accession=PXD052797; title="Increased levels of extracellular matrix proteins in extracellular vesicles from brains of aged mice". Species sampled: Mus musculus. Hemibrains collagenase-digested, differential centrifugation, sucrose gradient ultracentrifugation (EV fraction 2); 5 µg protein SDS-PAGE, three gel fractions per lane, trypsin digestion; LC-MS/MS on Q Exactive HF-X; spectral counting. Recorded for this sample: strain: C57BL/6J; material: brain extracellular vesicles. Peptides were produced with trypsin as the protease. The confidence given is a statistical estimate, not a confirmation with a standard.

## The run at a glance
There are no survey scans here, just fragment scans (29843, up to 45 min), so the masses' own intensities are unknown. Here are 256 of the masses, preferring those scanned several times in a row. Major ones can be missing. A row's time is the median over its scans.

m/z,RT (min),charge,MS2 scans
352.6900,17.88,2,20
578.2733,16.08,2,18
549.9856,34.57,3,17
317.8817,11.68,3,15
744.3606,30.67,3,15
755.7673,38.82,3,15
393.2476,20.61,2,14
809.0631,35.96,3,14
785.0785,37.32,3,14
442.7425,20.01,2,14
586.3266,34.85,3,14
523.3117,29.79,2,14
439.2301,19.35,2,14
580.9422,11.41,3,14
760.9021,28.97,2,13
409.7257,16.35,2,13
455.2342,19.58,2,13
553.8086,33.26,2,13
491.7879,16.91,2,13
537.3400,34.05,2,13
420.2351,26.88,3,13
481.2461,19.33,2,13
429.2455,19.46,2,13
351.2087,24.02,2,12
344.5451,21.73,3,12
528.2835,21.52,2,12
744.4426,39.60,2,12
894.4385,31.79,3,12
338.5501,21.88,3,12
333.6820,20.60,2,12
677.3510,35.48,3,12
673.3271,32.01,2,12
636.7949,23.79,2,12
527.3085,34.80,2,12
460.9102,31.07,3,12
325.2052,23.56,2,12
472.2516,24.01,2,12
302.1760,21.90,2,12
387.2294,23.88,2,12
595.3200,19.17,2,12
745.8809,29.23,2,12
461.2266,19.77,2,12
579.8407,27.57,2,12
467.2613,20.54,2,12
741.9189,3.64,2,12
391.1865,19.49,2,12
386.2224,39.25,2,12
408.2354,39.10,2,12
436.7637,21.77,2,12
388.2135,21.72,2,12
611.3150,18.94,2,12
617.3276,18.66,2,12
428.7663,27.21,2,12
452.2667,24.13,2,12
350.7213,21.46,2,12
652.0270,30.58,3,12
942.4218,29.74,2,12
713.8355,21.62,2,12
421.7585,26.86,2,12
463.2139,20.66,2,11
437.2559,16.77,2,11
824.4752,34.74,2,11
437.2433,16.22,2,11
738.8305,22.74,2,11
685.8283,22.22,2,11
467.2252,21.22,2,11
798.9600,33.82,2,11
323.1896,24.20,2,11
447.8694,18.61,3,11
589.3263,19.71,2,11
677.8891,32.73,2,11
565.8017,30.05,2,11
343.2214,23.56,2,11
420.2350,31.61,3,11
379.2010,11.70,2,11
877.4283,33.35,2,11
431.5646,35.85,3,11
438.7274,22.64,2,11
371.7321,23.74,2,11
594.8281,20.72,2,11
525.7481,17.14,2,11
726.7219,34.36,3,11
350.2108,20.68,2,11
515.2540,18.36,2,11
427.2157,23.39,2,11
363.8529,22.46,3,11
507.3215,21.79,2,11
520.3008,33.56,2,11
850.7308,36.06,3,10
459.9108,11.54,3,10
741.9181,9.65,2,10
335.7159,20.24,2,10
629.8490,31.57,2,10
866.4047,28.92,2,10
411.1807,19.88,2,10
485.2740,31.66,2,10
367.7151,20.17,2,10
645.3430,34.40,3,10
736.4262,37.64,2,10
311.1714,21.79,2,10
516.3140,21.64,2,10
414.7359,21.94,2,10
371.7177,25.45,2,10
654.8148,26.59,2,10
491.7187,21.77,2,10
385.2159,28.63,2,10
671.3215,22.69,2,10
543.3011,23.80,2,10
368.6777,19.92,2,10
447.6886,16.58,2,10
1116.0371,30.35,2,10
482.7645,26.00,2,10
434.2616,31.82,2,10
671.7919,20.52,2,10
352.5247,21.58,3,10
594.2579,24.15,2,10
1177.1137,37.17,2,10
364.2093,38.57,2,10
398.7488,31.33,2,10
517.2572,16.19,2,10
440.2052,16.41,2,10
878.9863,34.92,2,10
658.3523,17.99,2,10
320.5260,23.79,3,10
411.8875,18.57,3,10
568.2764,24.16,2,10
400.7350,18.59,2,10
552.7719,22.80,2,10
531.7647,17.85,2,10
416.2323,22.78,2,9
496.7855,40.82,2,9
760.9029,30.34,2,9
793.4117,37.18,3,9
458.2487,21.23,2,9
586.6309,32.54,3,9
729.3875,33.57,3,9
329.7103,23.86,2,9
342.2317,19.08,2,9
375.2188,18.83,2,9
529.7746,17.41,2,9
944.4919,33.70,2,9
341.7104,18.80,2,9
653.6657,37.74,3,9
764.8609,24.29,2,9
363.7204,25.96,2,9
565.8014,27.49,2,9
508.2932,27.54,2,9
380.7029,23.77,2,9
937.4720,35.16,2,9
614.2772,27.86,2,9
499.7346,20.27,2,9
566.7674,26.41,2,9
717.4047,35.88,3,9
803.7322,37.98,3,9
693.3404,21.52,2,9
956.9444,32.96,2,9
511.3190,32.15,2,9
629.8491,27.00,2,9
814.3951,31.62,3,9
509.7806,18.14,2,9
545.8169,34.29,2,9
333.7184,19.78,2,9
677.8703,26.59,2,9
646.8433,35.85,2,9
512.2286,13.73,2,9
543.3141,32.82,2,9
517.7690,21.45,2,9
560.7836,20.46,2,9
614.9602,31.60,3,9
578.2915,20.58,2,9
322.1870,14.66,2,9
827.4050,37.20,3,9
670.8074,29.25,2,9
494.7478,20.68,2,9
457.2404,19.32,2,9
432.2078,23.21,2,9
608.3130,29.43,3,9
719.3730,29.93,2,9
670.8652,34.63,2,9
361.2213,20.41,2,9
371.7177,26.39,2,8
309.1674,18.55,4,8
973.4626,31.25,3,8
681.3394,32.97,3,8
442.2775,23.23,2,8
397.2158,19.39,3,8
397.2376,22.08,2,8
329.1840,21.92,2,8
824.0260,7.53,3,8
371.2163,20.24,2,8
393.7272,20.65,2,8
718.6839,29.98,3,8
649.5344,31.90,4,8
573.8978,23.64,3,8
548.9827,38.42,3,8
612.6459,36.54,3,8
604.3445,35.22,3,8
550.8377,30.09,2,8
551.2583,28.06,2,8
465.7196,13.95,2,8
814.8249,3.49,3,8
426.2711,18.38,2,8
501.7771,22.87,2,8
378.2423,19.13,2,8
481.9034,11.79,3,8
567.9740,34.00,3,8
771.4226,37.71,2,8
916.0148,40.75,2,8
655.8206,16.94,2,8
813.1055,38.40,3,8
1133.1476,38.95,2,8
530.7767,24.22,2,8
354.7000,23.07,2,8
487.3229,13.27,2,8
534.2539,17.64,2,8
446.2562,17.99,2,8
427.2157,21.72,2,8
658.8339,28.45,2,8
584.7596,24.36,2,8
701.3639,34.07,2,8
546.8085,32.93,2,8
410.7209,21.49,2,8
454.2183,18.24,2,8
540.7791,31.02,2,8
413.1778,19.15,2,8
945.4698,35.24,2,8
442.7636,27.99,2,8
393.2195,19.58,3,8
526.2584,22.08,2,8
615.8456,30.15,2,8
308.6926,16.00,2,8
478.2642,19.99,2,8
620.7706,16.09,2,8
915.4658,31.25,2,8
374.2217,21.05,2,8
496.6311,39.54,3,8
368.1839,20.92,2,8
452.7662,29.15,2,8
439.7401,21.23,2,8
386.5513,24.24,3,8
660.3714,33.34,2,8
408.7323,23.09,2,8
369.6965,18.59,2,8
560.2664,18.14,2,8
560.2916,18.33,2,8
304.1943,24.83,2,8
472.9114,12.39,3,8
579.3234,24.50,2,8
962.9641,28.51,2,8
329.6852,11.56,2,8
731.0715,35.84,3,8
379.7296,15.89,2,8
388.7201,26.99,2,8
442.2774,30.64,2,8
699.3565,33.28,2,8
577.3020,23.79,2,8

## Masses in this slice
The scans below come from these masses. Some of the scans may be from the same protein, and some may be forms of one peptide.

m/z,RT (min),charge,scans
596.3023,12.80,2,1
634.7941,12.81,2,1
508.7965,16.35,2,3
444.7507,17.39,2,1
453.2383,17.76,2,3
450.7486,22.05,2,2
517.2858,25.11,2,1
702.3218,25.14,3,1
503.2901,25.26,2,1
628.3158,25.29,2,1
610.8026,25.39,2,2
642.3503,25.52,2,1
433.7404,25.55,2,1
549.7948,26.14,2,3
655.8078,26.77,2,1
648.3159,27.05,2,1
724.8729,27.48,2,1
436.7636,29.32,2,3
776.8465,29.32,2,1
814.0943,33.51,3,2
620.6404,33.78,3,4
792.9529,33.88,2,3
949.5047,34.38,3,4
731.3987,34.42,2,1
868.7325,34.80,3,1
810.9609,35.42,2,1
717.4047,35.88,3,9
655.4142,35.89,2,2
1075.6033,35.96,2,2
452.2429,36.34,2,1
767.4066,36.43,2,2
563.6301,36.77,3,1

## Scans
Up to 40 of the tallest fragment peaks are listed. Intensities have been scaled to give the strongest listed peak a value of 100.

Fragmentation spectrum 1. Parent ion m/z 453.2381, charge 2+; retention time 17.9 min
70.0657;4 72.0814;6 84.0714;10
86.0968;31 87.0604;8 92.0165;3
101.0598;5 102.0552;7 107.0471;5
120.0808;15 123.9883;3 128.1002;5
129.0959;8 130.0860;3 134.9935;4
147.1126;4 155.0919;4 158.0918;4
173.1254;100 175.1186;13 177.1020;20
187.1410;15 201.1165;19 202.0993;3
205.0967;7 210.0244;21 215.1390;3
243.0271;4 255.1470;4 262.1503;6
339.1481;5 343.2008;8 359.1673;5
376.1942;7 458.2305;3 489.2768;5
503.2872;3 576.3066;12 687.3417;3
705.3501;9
Annotation:
ion	m/z
immonium L/I	86.0968
immonium E	102.0552
y1-NH3	158.0918
a2	173.1254
y1	175.1186
y2	262.1503
y3-NH3	359.1673
y3	376.1942
y4	489.2768
y5	576.3066
y6-H2O	687.3417
y6	705.3501
Candidate: SLESINSR (confident, 99%)
Protein: Large ribosomal subunit protein eL30 (Rpl30, P62889)

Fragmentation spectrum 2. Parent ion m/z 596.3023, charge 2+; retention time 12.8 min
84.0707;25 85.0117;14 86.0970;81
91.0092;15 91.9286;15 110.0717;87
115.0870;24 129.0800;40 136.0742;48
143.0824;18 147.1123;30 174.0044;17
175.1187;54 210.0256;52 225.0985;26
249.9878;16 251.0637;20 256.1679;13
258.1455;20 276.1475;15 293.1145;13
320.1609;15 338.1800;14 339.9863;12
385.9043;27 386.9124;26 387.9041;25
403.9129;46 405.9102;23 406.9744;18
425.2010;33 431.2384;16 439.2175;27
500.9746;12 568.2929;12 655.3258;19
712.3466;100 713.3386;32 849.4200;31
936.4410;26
Annotation:
ion	m/z
immonium L/I	86.0970
immonium H	110.0717
a2	115.0870
b2	143.0824
y1	175.1187
internal-SH	225.0985
b3	256.1679
internal-LSH	338.1800
y7++	425.2010
y3	431.2384
y4	568.2929
y5	655.3258
y6	712.3466
y7	849.4200
y8	936.4410
Candidate: AALSHGSHQQR (confident, 99%)
Protein: Neuronal pentraxin receptor (Nptxr, Q99J85)

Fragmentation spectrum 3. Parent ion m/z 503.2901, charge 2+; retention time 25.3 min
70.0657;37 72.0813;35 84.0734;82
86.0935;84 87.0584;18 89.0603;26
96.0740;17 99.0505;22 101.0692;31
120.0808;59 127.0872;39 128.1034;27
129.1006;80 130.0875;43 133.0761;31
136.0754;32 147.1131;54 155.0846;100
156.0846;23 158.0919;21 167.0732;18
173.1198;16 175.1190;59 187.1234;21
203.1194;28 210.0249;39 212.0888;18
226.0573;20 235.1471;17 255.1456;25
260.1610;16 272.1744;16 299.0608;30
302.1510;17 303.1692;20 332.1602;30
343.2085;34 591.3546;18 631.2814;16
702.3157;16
Annotation:
ion	m/z
immonium P	70.0657
immonium L/I	86.0935
y1-H2O	129.1006
y1-NH3	130.0875
immonium Y	136.0754
y1	147.1131
internal-PYA	332.1602
y5	591.3546
Candidate: GTQKPYALK (fairly confident, 90%)
Protein: Calcium/calmodulin-dependent protein kinase type IV (Camk4, P08414)

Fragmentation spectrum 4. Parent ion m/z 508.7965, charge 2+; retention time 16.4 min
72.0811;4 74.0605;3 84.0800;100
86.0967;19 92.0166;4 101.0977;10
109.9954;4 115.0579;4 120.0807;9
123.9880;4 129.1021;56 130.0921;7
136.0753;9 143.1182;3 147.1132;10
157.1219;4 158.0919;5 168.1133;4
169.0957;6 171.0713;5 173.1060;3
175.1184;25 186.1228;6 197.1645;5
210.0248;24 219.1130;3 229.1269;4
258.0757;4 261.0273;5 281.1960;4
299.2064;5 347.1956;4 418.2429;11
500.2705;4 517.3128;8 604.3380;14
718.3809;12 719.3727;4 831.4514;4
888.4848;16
Annotation:
ion	m/z
immonium V	72.0811
immonium T	74.0605
immonium K-NH3	84.0800
immonium L/I	86.0967
y1-NH3	158.0919
b2-H2O	168.1133
b2-NH3	169.0957
y1	175.1184
b2	186.1228
y2-NH3	229.1269
b3-H2O	281.1960
b3	299.2064
y4	418.2429
y6	604.3380
y7	718.3809
y9	888.4848
Candidate: KGLNSVATAR (confident, 99%)
Protein: Epoxide hydrolase 1 (Ephx1, Q9D379)

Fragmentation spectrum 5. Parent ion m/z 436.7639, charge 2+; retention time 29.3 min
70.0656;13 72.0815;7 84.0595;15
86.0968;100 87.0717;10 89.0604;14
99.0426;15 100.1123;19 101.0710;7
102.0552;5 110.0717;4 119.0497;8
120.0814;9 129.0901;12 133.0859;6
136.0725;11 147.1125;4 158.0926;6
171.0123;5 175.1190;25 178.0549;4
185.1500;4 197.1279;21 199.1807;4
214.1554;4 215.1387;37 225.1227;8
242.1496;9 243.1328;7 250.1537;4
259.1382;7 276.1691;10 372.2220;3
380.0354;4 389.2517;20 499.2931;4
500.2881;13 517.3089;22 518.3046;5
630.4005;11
Annotation:
ion	m/z
immonium L/I	86.0968
immonium Q	101.0710
a1	102.0552
y1-NH3	158.0926
y1	175.1190
internal-IQ-CO	214.1554
a2	215.1387
b2-H2O	225.1227
internal-IQ	242.1496
b2	243.1328
y4-H2O++	250.1537
y2-NH3	259.1382
y2	276.1691
y3-NH3	372.2220
y3	389.2517
y4-H2O	499.2931
y4-NH3	500.2881
y4	517.3089
y5	630.4005
Candidate: ELIQLTR (confident, 98%)
Protein: Major facilitator superfamily domain-containing protein 6 (Mfsd6, Q8CBH5) (or a close relative)

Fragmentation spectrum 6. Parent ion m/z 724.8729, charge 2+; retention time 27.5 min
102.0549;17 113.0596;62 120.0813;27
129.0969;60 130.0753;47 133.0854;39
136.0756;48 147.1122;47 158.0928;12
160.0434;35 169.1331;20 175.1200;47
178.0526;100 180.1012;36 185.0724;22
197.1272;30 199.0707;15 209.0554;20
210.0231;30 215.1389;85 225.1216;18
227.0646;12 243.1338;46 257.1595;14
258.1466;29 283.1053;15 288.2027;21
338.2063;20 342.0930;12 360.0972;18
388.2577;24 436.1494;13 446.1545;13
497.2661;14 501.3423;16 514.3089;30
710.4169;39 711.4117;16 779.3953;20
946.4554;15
Annotation:
ion	m/z
a1	102.0549
y1	147.1122
a2	215.1389
b2-H2O	225.1216
b2	243.1338
y2-H2O	257.1595
y2-NH3	258.1466
b3-H2O	338.2063
y3	388.2577
internal-TNDD	446.1545
y4	501.3423
Candidate: ELIM[Oxidation]TNDDILQK (fairly confident, 90%)
Protein: Armadillo repeat-containing protein 8 (Armc8, G3X920)

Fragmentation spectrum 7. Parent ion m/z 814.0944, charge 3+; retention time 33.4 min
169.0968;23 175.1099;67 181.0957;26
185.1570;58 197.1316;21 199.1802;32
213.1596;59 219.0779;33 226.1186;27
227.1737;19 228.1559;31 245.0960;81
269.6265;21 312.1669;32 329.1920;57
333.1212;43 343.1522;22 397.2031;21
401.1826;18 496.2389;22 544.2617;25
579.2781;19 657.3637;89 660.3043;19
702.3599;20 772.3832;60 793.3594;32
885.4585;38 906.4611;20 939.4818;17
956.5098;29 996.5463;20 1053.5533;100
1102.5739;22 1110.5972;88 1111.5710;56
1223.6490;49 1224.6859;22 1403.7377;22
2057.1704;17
Annotation:
ion	m/z
b2	219.0779
internal-GPA	226.1186
y3-NH3	312.1669
y3	329.1920
b3	333.1212
internal-PALD	397.2031
y6	657.3637
b6	660.3043
y7	772.3832
y8	885.4585
y9-NH3	939.4818
y9	956.5098
y10	1053.5533
y21-H2O++	1102.5739
y11	1110.5972
y21++	1111.5710
y12	1223.6490
Candidate: AM[Oxidation]NLDVVLTPM[Oxidation]LGPALDLNTPGR (fairly confident, 90%)
Protein: Fatty-acid amide hydrolase 1 (Faah, O08914)

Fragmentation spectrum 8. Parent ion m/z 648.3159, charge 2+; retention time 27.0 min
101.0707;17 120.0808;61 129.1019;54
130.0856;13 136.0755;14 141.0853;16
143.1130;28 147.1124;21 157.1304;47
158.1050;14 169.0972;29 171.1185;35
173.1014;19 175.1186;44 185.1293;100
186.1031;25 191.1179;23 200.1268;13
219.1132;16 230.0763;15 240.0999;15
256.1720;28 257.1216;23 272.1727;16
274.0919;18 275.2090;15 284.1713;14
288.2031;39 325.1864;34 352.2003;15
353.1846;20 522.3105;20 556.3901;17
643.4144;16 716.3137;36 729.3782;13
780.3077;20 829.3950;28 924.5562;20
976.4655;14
Annotation:
ion	m/z
immonium F	120.0808
y1	175.1186
b2	185.1293
y2	272.1727
y6-CH4SO	716.3137
y6	780.3077
y7-CH4SO	829.3950
y8-CH4SO	976.4655
Candidate: LAAFLNSM[Oxidation]C[Carbamidomethyl]PR (fairly confident, 90%)
Protein: Fatty-acid amide hydrolase 1 (Faah, O08914)

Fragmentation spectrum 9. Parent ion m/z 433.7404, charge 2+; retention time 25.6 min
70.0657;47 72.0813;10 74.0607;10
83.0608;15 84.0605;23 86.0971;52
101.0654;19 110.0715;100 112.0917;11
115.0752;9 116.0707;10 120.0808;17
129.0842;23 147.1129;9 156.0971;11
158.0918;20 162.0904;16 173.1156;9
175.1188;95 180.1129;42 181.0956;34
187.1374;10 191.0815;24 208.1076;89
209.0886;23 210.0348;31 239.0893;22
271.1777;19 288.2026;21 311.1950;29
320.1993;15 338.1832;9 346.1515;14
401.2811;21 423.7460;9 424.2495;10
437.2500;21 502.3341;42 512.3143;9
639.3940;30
Annotation:
ion	m/z
immonium V	72.0813
immonium T	74.0607
immonium L/I	86.0971
y1-NH3	158.0918
y1	175.1188
y2	338.1832
y3	437.2500
Candidate: GATSIVYR (fairly confident, 90%)
Protein: Calcium/calmodulin-dependent protein kinase type IV (Camk4, P08414)

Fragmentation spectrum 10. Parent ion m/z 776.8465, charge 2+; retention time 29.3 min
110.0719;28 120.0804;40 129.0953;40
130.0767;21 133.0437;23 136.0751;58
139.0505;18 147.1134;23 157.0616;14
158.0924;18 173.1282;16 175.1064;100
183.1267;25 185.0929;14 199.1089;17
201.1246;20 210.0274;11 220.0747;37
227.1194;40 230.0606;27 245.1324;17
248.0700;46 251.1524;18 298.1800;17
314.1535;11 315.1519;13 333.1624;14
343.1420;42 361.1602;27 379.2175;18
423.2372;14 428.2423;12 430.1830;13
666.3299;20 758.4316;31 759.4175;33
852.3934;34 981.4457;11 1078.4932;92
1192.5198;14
Annotation:
ion	m/z
immonium F	120.0804
a1	133.0437
y1-NH3	158.0924
internal-SL-CO	173.1282
internal-SL	201.1246
a2	220.0747
b2-H2O	230.0606
b2	248.0700
a3	333.1624
b3-H2O	343.1420
b3	361.1602
y3	423.2372
y5	666.3299
y6	852.3934
y7	981.4457
y8	1078.4932
y9	1192.5198
Candidate: C[Carbamidomethyl]SLNPEWNETFR (confident, 99%)
Protein: Protein kinase C beta type (Prkcb, P68404)

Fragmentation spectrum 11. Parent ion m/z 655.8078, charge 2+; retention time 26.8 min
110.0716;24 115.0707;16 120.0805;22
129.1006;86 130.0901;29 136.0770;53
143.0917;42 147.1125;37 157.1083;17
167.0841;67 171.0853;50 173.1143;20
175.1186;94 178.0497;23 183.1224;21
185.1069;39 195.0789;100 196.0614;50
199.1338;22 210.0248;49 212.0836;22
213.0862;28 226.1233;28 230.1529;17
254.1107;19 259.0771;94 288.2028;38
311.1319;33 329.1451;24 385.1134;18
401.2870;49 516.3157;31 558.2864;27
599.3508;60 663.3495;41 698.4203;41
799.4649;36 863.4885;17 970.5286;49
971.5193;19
Annotation:
ion	m/z
y1-H2O	157.1083
y1	175.1186
b2-CH4SO	213.0862
b2-H2O	259.0771
y2	288.2028
y3	401.2870
y4	516.3157
y5-CH4SO	599.3508
y5	663.3495
y6-CH4SO	698.4203
y7-CH4SO	799.4649
y9-CH4SO	970.5286
Candidate: EM[Oxidation]GNTVM[Oxidation]DIIR (confident, 99%)
Protein: CD82 antigen (Cd82, P40237)

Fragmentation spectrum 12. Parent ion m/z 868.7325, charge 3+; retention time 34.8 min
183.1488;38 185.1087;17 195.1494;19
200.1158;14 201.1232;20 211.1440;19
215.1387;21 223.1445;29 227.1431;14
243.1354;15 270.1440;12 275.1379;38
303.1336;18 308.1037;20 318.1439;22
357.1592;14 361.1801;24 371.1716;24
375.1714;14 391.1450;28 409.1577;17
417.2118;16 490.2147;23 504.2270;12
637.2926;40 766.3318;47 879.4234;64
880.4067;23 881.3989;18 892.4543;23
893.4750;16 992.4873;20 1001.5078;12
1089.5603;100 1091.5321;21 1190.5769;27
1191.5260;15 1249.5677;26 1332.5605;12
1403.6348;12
Annotation:
ion	m/z
internal-PI-CO	183.1488
internal-PI	211.1440
internal-TL	215.1387
b2	308.1037
y3	361.1801
internal-C[Carbamidomethyl]PI	371.1716
b3-H2O	391.1450
b3	409.1577
y4	490.2147
b4-H2O	504.2270
y5	637.2926
y6	766.3318
y7	879.4234
y8	992.4873
y9	1089.5603
y10	1249.5677
Candidate: FC[Carbamidomethyl]TLLGGTTADAM[Oxidation]C[Carbamidomethyl]PILEFEADR (fairly confident, 90%)
Protein: V-type proton ATPase subunit d 1 (Atp6v0d1, P51863)

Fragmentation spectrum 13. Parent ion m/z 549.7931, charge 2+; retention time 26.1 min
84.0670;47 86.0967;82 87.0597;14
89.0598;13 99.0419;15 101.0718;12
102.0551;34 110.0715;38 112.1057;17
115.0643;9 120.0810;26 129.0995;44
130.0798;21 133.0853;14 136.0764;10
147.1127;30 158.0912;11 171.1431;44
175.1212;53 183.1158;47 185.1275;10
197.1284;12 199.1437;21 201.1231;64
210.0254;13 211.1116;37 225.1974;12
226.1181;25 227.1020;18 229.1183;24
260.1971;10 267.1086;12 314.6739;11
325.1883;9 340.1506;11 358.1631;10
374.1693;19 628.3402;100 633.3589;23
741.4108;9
Annotation:
ion	m/z
immonium L/I	86.0967
immonium Q	101.0718
a1	102.0551
y1-NH3	158.0912
y1	175.1212
a2	201.1231
b2-H2O	211.1116
internal-PQ	226.1181
b2	229.1183
y5++	314.6739
internal-PQV	325.1883
b3-H2O	340.1506
b3	358.1631
y5	628.3402
y6	741.4108
Candidate: EVEIPQVER (confident, 98%)
Protein: Major facilitator superfamily domain-containing protein 6 (Mfsd6, Q8CBH5)

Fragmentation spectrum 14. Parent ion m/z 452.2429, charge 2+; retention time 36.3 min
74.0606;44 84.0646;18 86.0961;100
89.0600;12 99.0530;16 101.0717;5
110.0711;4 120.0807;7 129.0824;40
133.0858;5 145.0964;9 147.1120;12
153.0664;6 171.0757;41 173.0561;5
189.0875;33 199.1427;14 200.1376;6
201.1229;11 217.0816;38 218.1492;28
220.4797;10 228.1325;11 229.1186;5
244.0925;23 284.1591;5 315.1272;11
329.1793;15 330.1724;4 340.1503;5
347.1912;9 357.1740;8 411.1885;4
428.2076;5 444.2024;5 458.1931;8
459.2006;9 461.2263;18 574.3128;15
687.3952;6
Annotation:
ion	m/z
immonium L/I	86.0961
y1	147.1120
a2	189.0875
y2-H2O	200.1376
y2-NH3	201.1229
b2	217.0816
y2	218.1492
internal-NL	228.1325
internal-EN	244.0925
b3	330.1724
internal-IEN	357.1740
b4	459.2006
y5	574.3128
y6	687.3952
Candidate: ESIENLAK (fairly confident, 95%)
Protein: Nidogen-1 (Nid1, P10493)

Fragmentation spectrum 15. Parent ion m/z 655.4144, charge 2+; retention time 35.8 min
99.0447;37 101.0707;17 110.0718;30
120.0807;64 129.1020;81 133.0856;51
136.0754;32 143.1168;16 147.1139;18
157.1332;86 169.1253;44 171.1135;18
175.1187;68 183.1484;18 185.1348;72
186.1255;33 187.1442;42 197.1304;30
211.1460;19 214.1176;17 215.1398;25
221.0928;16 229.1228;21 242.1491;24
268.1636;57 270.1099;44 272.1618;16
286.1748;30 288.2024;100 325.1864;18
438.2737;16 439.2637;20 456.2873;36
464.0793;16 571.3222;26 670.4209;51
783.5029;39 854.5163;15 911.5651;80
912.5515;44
Annotation:
ion	m/z
a2	157.1332
y1	175.1187
internal-LGA	242.1491
b3-H2O	268.1636
internal-TLG	272.1618
b3	286.1748
b5-H2O	438.2737
y4-NH3	439.2637
y6	670.4209
y7	783.5029
y9	911.5651
Candidate: ALTLGALTLPLAR (confident, 99%)
Protein: Extended synaptotagmin-1 (Esyt1, Q3U7R1)

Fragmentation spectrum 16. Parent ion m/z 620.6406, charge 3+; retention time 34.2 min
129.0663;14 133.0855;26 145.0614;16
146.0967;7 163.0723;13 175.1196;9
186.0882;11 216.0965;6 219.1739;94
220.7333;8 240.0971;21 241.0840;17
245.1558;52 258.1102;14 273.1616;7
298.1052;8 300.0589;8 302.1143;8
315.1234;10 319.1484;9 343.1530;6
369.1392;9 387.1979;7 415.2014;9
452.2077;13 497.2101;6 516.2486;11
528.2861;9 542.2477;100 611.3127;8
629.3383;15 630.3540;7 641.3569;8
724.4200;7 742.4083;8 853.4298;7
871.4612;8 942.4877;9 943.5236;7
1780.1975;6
Annotation:
ion	m/z
y2-H2O	145.0614
y2	163.0723
y3-H2O	216.0965
b5	516.2486
b6-H2O	611.3127
b6	629.3383
b7-H2O	724.4200
b7	742.4083
b8	871.4612
b9	942.4877
Candidate: TPM[Oxidation]GLLLEALGQEQEAGS (fairly confident, 90%)
Protein: PRA1 family protein 2 (Praf2, Q9JIG8)

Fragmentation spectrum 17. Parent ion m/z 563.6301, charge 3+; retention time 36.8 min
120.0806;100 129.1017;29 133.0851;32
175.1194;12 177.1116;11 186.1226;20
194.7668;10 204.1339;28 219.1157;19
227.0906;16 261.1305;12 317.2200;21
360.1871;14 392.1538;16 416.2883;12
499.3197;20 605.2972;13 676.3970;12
Annotation:
ion	m/z
immonium F	120.0806
y1-H2O	129.1017
y2-H2O	186.1226
y2	204.1339
y3	317.2200
y4	416.2883
b5	605.2972
y6	676.3970
Candidate: M[Oxidation]KLTDFNFLM[Oxidation]VLGK (fairly confident, 90%)
Protein: Protein kinase C beta type (Prkcb, P68404)

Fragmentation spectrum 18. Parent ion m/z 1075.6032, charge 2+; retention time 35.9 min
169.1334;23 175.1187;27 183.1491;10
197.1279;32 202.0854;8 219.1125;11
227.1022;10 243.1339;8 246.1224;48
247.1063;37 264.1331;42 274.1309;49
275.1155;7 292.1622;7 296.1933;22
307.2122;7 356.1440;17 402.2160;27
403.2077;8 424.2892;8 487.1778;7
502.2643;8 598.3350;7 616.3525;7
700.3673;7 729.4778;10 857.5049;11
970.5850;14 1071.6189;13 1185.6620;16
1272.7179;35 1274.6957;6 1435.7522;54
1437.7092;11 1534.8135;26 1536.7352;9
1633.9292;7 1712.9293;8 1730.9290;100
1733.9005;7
Annotation:
ion	m/z
y1	175.1187
a2	264.1331
internal-PVV	296.1933
b3-H2O	402.2160
internal-KPVV	424.2892
b5-H2O	598.3350
b5	616.3525
y8	857.5049
y9	970.5850
y12	1272.7179
y15	1633.9292
Candidate: QYKPVVYSNTIQSLAAIVR (fairly confident, 90%)
Protein: Guanine nucleotide-binding protein G(o) subunit alpha (Gnao1, P18872)

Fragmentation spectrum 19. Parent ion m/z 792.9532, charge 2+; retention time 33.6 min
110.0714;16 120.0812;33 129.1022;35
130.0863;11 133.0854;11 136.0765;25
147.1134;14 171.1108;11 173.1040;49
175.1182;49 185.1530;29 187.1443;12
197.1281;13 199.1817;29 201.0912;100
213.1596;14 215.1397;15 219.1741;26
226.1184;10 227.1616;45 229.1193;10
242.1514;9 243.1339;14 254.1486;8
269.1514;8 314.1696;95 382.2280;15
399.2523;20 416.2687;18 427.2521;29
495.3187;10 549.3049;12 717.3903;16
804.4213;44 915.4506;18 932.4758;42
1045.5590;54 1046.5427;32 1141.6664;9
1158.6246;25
Annotation:
ion	m/z
y1	175.1182
b3	314.1696
b4	427.2521
y6	717.3903
y7	804.4213
y8-NH3	915.4506
y8	932.4758
y9	1045.5590
y10	1158.6246
Candidate: AELLLLQSTAEQLR (confident, 99%)
Protein: Neuronal pentraxin receptor (Nptxr, Q99J85)

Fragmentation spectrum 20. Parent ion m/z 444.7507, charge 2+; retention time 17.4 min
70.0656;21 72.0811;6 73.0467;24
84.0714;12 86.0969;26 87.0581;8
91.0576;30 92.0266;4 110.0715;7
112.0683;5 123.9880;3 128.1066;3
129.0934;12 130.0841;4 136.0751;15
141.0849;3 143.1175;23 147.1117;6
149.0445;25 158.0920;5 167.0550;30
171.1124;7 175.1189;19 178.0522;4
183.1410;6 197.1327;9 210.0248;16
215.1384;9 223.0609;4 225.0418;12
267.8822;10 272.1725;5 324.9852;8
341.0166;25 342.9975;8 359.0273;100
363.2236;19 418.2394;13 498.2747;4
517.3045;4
Against scan 4, the neutral mass is about 128.09 Da lighter. The peaks in common include scan 4's y1 and y4. Moved by the same mass: scan 4's b3 to 171.1124 (b2 here).
Annotation:
ion	m/z
immonium V	72.0811
immonium L/I	86.0969
a2	143.1175
y1-NH3	158.0920
b2	171.1124
y1	175.1189
y4	418.2394
y5	517.3045
Candidate: GLNSVATAR (confident, 99%)
Protein: Epoxide hydrolase 1 (Ephx1, Q9D379)

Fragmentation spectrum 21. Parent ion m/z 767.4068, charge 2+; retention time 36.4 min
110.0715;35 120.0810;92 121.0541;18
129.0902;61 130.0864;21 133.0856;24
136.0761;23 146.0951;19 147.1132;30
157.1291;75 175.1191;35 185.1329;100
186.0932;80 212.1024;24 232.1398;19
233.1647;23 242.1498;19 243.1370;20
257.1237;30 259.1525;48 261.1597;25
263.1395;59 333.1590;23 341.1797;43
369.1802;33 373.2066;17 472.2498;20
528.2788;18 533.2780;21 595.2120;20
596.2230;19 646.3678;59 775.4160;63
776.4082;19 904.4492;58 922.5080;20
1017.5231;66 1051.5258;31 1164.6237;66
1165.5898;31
Annotation:
ion	m/z
immonium F	120.0810
b3	242.1498
internal-AGQ	257.1237
y2	263.1395
internal-EELR	528.2788
y4	533.2780
y5	646.3678
y6	775.4160
y7	904.4492
y8	1017.5231
y9	1164.6237
Candidate: LAGQFLEELRNPF (confident, 99%)
Protein: Myelin-oligodendrocyte glycoprotein (Mog, Q61885)

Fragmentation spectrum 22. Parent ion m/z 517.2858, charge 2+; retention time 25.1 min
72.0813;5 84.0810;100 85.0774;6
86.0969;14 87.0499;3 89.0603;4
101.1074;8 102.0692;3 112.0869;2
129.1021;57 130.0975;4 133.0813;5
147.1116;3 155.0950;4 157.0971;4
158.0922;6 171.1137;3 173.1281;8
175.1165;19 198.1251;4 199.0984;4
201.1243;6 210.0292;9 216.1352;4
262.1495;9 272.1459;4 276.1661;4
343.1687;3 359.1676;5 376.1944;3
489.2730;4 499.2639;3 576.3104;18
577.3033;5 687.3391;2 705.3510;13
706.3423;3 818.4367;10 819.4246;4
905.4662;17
Relative to scan 1, the neutral mass is about 128.10 Da heavier. The peaks in common include that scan's y1, y2, y3, y4, y5 and y6.
Annotation:
ion	m/z
immonium K-NH3	84.0810
immonium L/I	86.0969
a1	101.1074
immonium R-NH3	112.0869
y1-NH3	158.0922
y1	175.1165
b2-H2O	198.1251
b2	216.1352
y2	262.1495
y3-NH3	359.1676
y3	376.1944
y4	489.2730
y5	576.3104
y6-H2O	687.3391
y6	705.3510
y7	818.4367
y8	905.4662
Candidate: KSLESINSR (confident, 99%)
Protein: Large ribosomal subunit protein eL30 (Rpl30, P62889)

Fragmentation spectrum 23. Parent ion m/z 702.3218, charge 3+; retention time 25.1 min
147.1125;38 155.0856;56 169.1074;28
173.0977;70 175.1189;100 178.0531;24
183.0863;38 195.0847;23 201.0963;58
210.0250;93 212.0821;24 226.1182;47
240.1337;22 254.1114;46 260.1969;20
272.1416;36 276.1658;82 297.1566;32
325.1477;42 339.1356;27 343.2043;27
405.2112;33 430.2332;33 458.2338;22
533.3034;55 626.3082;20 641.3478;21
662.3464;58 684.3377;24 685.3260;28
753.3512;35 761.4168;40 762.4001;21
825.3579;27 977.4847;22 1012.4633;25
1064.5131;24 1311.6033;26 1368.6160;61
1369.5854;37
Annotation:
ion	m/z
y1	175.1189
b3-H2O	254.1114
y2	276.1658
b4-H2O	325.1477
y3	405.2112
y4	533.3034
y5	662.3464
y6	761.4168
y15++	825.3579
y8	977.4847
y9	1064.5131
y11	1311.6033
y12	1368.6160
Candidate: EAAALGSHGSC[Carbamidomethyl]SSEVEKETR (confident, 99%)
Protein: V-type proton ATPase subunit G 1 (Atp6v1g1, Q9CR51)

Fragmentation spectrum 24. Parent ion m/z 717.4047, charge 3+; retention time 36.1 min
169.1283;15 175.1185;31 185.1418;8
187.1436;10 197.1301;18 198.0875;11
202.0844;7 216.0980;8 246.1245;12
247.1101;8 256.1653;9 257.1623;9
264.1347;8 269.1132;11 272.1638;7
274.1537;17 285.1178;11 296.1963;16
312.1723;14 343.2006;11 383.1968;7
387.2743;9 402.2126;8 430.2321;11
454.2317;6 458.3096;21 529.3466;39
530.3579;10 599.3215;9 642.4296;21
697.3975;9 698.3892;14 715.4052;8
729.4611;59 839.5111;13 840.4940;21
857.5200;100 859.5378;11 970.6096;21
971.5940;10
Annotation:
ion	m/z
y1	175.1185
internal-PV	197.1301
internal-NT-H2O	198.0875
internal-SN	202.0844
internal-NT	216.0980
internal-LAA	256.1653
y2-NH3	257.1623
a2	264.1347
internal-PVV	296.1963
internal-TIQ	343.2006
y3	387.2743
b3-H2O	402.2126
internal-TIQS	430.2321
y4	458.3096
y5	529.3466
b5-NH3	599.3215
y6	642.4296
b6-H2O	697.3975
b6-NH3	698.3892
b6	715.4052
y7	729.4611
y8-H2O	839.5111
y8-NH3	840.4940
y8	857.5200
y9	970.6096
Candidate: QYKPVVYSNTIQSLAAIVR (confident, 99%)
Protein: Guanine nucleotide-binding protein G(o) subunit alpha (Gnao1, P18872)

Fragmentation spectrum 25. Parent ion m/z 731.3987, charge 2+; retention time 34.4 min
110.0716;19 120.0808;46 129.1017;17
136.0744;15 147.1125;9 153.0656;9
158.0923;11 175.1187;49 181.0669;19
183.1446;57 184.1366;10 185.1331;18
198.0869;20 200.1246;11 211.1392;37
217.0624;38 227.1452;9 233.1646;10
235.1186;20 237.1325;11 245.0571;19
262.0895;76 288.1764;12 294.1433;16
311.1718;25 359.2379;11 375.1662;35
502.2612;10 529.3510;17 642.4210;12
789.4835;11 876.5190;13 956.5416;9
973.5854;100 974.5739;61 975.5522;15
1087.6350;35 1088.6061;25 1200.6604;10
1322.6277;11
Annotation:
ion	m/z
immonium F	120.0808
y1-NH3	158.0923
y1	175.1187
b2-CH4SO	198.0869
b2-NH3	245.0571
b2	262.0895
b3-CH4SO	311.1718
y3	359.2379
b3	375.1662
internal-PSFLG	502.2612
y5	529.3510
y6	642.4210
y7	789.4835
y8	876.5190
y9-NH3	956.5416
y9	973.5854
y10	1087.6350
Candidate: M[Oxidation]NLNPSFLGIALR (confident, 99%)
Protein: Polyisoprenoid diphosphate/phosphate phosphohydrolase PLPP6 (Plpp6, Q9D4F2)

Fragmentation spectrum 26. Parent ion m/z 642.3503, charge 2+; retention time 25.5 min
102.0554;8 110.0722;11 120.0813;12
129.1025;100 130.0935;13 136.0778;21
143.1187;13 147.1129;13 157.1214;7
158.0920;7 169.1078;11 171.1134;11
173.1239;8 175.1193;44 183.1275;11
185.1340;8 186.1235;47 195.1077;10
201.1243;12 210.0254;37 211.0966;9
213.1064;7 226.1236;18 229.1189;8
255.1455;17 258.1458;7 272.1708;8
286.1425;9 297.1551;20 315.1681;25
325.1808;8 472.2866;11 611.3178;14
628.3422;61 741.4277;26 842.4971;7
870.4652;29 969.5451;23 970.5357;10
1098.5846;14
Against scan 13, this peptide measures about 185.11 Da heavier. The peaks in common include that scan's y1, y5 and y6.
Annotation:
ion	m/z
immonium E	102.0554
y1-NH3	158.0920
y1	175.1193
b2	186.1235
internal-EV-CO	201.1243
internal-EV	229.1189
internal-KE	258.1458
b3-H2O	297.1551
b3	315.1681
y5-NH3	611.3178
y5	628.3422
y6	741.4277
y7	870.4652
y8	969.5451
y9	1098.5846
Candidate: GKEVEIPQVER (confident, 99%)
Protein: Major facilitator superfamily domain-containing protein 6 (Mfsd6, Q8CBH5)

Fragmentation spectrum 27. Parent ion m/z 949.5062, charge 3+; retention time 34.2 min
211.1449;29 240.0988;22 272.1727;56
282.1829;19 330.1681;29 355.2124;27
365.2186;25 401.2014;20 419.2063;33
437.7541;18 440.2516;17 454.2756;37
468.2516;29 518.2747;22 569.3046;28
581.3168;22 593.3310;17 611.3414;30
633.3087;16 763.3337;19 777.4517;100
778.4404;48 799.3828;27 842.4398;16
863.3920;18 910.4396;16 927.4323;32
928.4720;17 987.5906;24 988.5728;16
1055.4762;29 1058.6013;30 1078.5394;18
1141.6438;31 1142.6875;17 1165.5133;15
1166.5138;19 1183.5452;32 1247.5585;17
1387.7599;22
Annotation:
ion	m/z
b2	211.1449
y2	272.1727
internal-PIA	282.1829
internal-TID	330.1681
internal-ATID	401.2014
y3	419.2063
y4-CH4SO	454.2756
y4	518.2747
y5-CH4SO	569.3046
internal-PIATID	611.3414
y5	633.3087
b8	777.4517
y7	863.3920
b10	987.5906
b12-H2O	1141.6438
y10	1247.5585
b14	1387.7599
Candidate: IPVPSSPVPIATIDLVQQQTEDVM[Oxidation]PR (fairly confident, 90%)
Protein: Major facilitator superfamily domain-containing protein 6 (Mfsd6, Q8CBH5)

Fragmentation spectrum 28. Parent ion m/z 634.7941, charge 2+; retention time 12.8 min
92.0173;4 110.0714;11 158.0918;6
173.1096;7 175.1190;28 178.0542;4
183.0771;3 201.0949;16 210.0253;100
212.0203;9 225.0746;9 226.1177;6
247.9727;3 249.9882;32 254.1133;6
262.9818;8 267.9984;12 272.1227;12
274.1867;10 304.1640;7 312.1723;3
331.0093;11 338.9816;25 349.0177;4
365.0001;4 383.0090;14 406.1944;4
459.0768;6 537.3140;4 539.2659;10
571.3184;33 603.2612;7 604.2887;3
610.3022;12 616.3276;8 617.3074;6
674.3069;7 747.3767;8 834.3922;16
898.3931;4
Annotation:
ion	m/z
immonium H	110.0714
y1-NH3	158.0918
y1	175.1190
b2-H2O	183.0771
b3-H2O	254.1133
b3	272.1227
y2	312.1723
y5-CH4SO	539.2659
y5	603.2612
y6-CH4SO	610.3022
y6	674.3069
y8-CH4SO	834.3922
y8	898.3931
Candidate: EAAVSHAGSM[Oxidation]HR (confident, 99%)
Protein: Nck-associated protein 1 (Nckap1, P28660)

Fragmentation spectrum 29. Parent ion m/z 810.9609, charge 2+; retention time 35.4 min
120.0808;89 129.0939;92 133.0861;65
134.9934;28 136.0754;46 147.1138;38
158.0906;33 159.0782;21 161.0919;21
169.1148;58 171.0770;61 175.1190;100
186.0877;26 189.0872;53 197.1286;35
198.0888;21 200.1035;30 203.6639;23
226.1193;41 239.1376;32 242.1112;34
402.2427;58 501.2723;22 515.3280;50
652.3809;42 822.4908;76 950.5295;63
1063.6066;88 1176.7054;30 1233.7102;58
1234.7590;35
Annotation:
ion	m/z
y1-NH3	158.0906
a2	161.0919
b2-H2O	171.0770
y1	175.1190
b2	189.0872
b3-H2O	242.1112
y4	402.2427
y5	515.3280
y6	652.3809
y8	822.4908
y11	1176.7054
Candidate: TSAQGILQGLHLGLGR (fairly confident, 90%)
Protein: Major facilitator superfamily domain-containing protein 6 (Mfsd6, Q8CBH5)

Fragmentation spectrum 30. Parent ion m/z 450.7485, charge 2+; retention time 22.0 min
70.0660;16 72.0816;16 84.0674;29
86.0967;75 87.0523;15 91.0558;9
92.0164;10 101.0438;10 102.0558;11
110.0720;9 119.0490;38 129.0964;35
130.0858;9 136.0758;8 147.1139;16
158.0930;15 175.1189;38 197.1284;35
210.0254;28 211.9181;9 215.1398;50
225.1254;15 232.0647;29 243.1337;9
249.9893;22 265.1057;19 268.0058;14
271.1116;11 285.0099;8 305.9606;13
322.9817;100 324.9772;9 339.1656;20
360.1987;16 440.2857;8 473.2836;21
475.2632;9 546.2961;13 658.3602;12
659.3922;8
Annotation:
ion	m/z
immonium L/I	86.0967
a1	102.0558
y1-NH3	158.0930
y1	175.1189
a2	215.1398
b2-H2O	225.1254
b2	243.1337
b3-H2O	339.1656
y3	360.1987
y4	473.2836
y6	658.3602
Candidate: ELNALQGR (fairly confident, 95%)
Protein: Neuronal pentraxin receptor (Nptxr, Q99J85)

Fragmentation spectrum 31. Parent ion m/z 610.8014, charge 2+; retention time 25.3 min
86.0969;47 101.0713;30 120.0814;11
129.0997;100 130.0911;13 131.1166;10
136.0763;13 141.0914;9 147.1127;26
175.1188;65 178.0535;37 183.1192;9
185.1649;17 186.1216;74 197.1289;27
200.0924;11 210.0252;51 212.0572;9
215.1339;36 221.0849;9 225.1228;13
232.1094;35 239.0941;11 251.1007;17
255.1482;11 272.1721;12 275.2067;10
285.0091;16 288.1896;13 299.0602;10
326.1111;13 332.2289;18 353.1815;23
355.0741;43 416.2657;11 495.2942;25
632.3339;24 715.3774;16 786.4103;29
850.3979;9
Annotation:
ion	m/z
immonium L/I	86.0969
immonium Q	101.0713
y1	175.1188
b2-H2O	225.1228
b3-H2O	353.1815
y3	416.2657
y5	632.3339
y6-CH4SO	715.3774
y7-CH4SO	786.4103
y7	850.3979
Candidate: ELQAM[Oxidation]SEQLR (fairly confident, 90%)
Protein: Ran-binding protein 9 (Ranbp9, P69566)

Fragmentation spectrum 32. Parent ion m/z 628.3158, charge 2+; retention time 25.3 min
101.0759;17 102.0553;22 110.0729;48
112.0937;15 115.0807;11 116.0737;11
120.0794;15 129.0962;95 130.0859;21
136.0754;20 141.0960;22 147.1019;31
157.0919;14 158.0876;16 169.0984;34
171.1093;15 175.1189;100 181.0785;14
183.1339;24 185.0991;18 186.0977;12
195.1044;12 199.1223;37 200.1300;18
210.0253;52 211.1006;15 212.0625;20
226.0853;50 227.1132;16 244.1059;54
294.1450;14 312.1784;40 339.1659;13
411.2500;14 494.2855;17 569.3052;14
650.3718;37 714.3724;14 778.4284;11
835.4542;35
Annotation:
ion	m/z
a1	102.0553
immonium H	110.0729
y1	175.1189
b2-H2O	226.0853
y2	312.1784
b3-H2O	339.1659
y3	411.2500
y4-CH4SO	494.2855
y6-CH4SO	650.3718
y6	714.3724
y7-CH4SO	778.4284
y8-CH4SO	835.4542
Candidate: ENLGQGVM[Oxidation]VHR (fairly confident, 90%)
Protein: Epoxide hydrolase 1 (Ephx1, Q9D379)

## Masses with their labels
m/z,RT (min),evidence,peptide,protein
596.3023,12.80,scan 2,AALSHGSHQQR,Nptxr
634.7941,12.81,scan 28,EAAVSHAGSM[Oxidation]HR,Nckap1
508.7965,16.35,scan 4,KGLNSVATAR,Ephx1
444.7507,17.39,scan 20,GLNSVATAR,Ephx1
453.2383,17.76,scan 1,SLESINSR,Rpl30
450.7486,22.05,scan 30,ELNALQGR,Nptxr
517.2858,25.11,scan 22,KSLESINSR,Rpl30
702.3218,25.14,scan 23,EAAALGSHGSC[Carbamidomethyl]SSEVEKETR,Atp6v1g1
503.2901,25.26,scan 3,GTQKPYALK,Camk4
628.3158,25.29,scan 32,ENLGQGVM[Oxidation]VHR,Ephx1
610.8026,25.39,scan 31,ELQAM[Oxidation]SEQLR,Ranbp9
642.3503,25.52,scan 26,GKEVEIPQVER,Mfsd6
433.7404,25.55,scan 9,GATSIVYR,Camk4
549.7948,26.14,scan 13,EVEIPQVER,Mfsd6
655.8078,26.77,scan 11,EM[Oxidation]GNTVM[Oxidation]DIIR,Cd82
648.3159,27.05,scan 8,LAAFLNSM[Oxidation]C[Carbamidomethyl]PR,Faah
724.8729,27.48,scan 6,ELIM[Oxidation]TNDDILQK,Armc8
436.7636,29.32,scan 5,ELIQLTR,Mfsd6 (or a close relative)
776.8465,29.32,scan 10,C[Carbamidomethyl]SLNPEWNETFR,Prkcb
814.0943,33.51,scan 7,AM[Oxidation]NLDVVLTPM[Oxidation]LGPALDLNTPGR,Faah
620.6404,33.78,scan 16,TPM[Oxidation]GLLLEALGQEQEAGS,Praf2
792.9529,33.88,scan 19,AELLLLQSTAEQLR,Nptxr
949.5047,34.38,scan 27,IPVPSSPVPIATIDLVQQQTEDVM[Oxidation]PR,Mfsd6
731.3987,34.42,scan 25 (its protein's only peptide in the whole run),M[Oxidation]NLNPSFLGIALR,Plpp6 (rests on one peptide)
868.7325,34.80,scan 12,FC[Carbamidomethyl]TLLGGTTADAM[Oxidation]C[Carbamidomethyl]PILEFEADR,Atp6v0d1
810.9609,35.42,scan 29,TSAQGILQGLHLGLGR,Mfsd6
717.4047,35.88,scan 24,QYKPVVYSNTIQSLAAIVR,Gnao1
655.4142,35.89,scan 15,ALTLGALTLPLAR,Esyt1
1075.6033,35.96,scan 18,QYKPVVYSNTIQSLAAIVR,Gnao1
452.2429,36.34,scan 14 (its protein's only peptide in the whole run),ESIENLAK,Nid1 (rests on one peptide)
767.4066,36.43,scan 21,LAGQFLEELRNPF,Mog
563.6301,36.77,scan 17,M[Oxidation]KLTDFNFLM[Oxidation]VLGK,Prkcb

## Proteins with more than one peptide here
- Scans 1 and 22: 2 peptides of Large ribosomal subunit protein eL30 (Rpl30, P62889). These scans cover residues 9-17 of its 115 residues.
- Scans 2, 19 and 30: 3 peptides of Neuronal pentraxin receptor (Nptxr, Q99J85). These scans cover residues 116-129, 247-257 and 263-270 of its 493 residues.
- Scans 3 and 9: 2 peptides of Calcium/calmodulin-dependent protein kinase type IV (Camk4, P08414). These scans cover residues 51-58 and 63-71 of its 469 residues.
- Scans 4, 20 and 32: 3 peptides of Epoxide hydrolase 1 (Ephx1, Q9D379). These scans cover residues 197-206 and 376-386 of its 455 residues.
- Scans 5, 13, 26, 27 and 29: 5 peptides of Major facilitator superfamily domain-containing protein 6 (Mfsd6, Q8CBH5). These scans cover residues 406-416, 571-586, 642-667 and 710-716 of its 775 residues. 1 of the peptides could also come from a close relative.
- Scans 7 and 8: 2 peptides of Fatty-acid amide hydrolase 1 (Faah, O08914). These scans cover residues 429-439 and 464-486 of its 579 residues.
- Scans 10 and 17: 2 peptides of Protein kinase C beta type (Prkcb, P68404). These scans cover residues 217-228 and 337-350 of its 671 residues.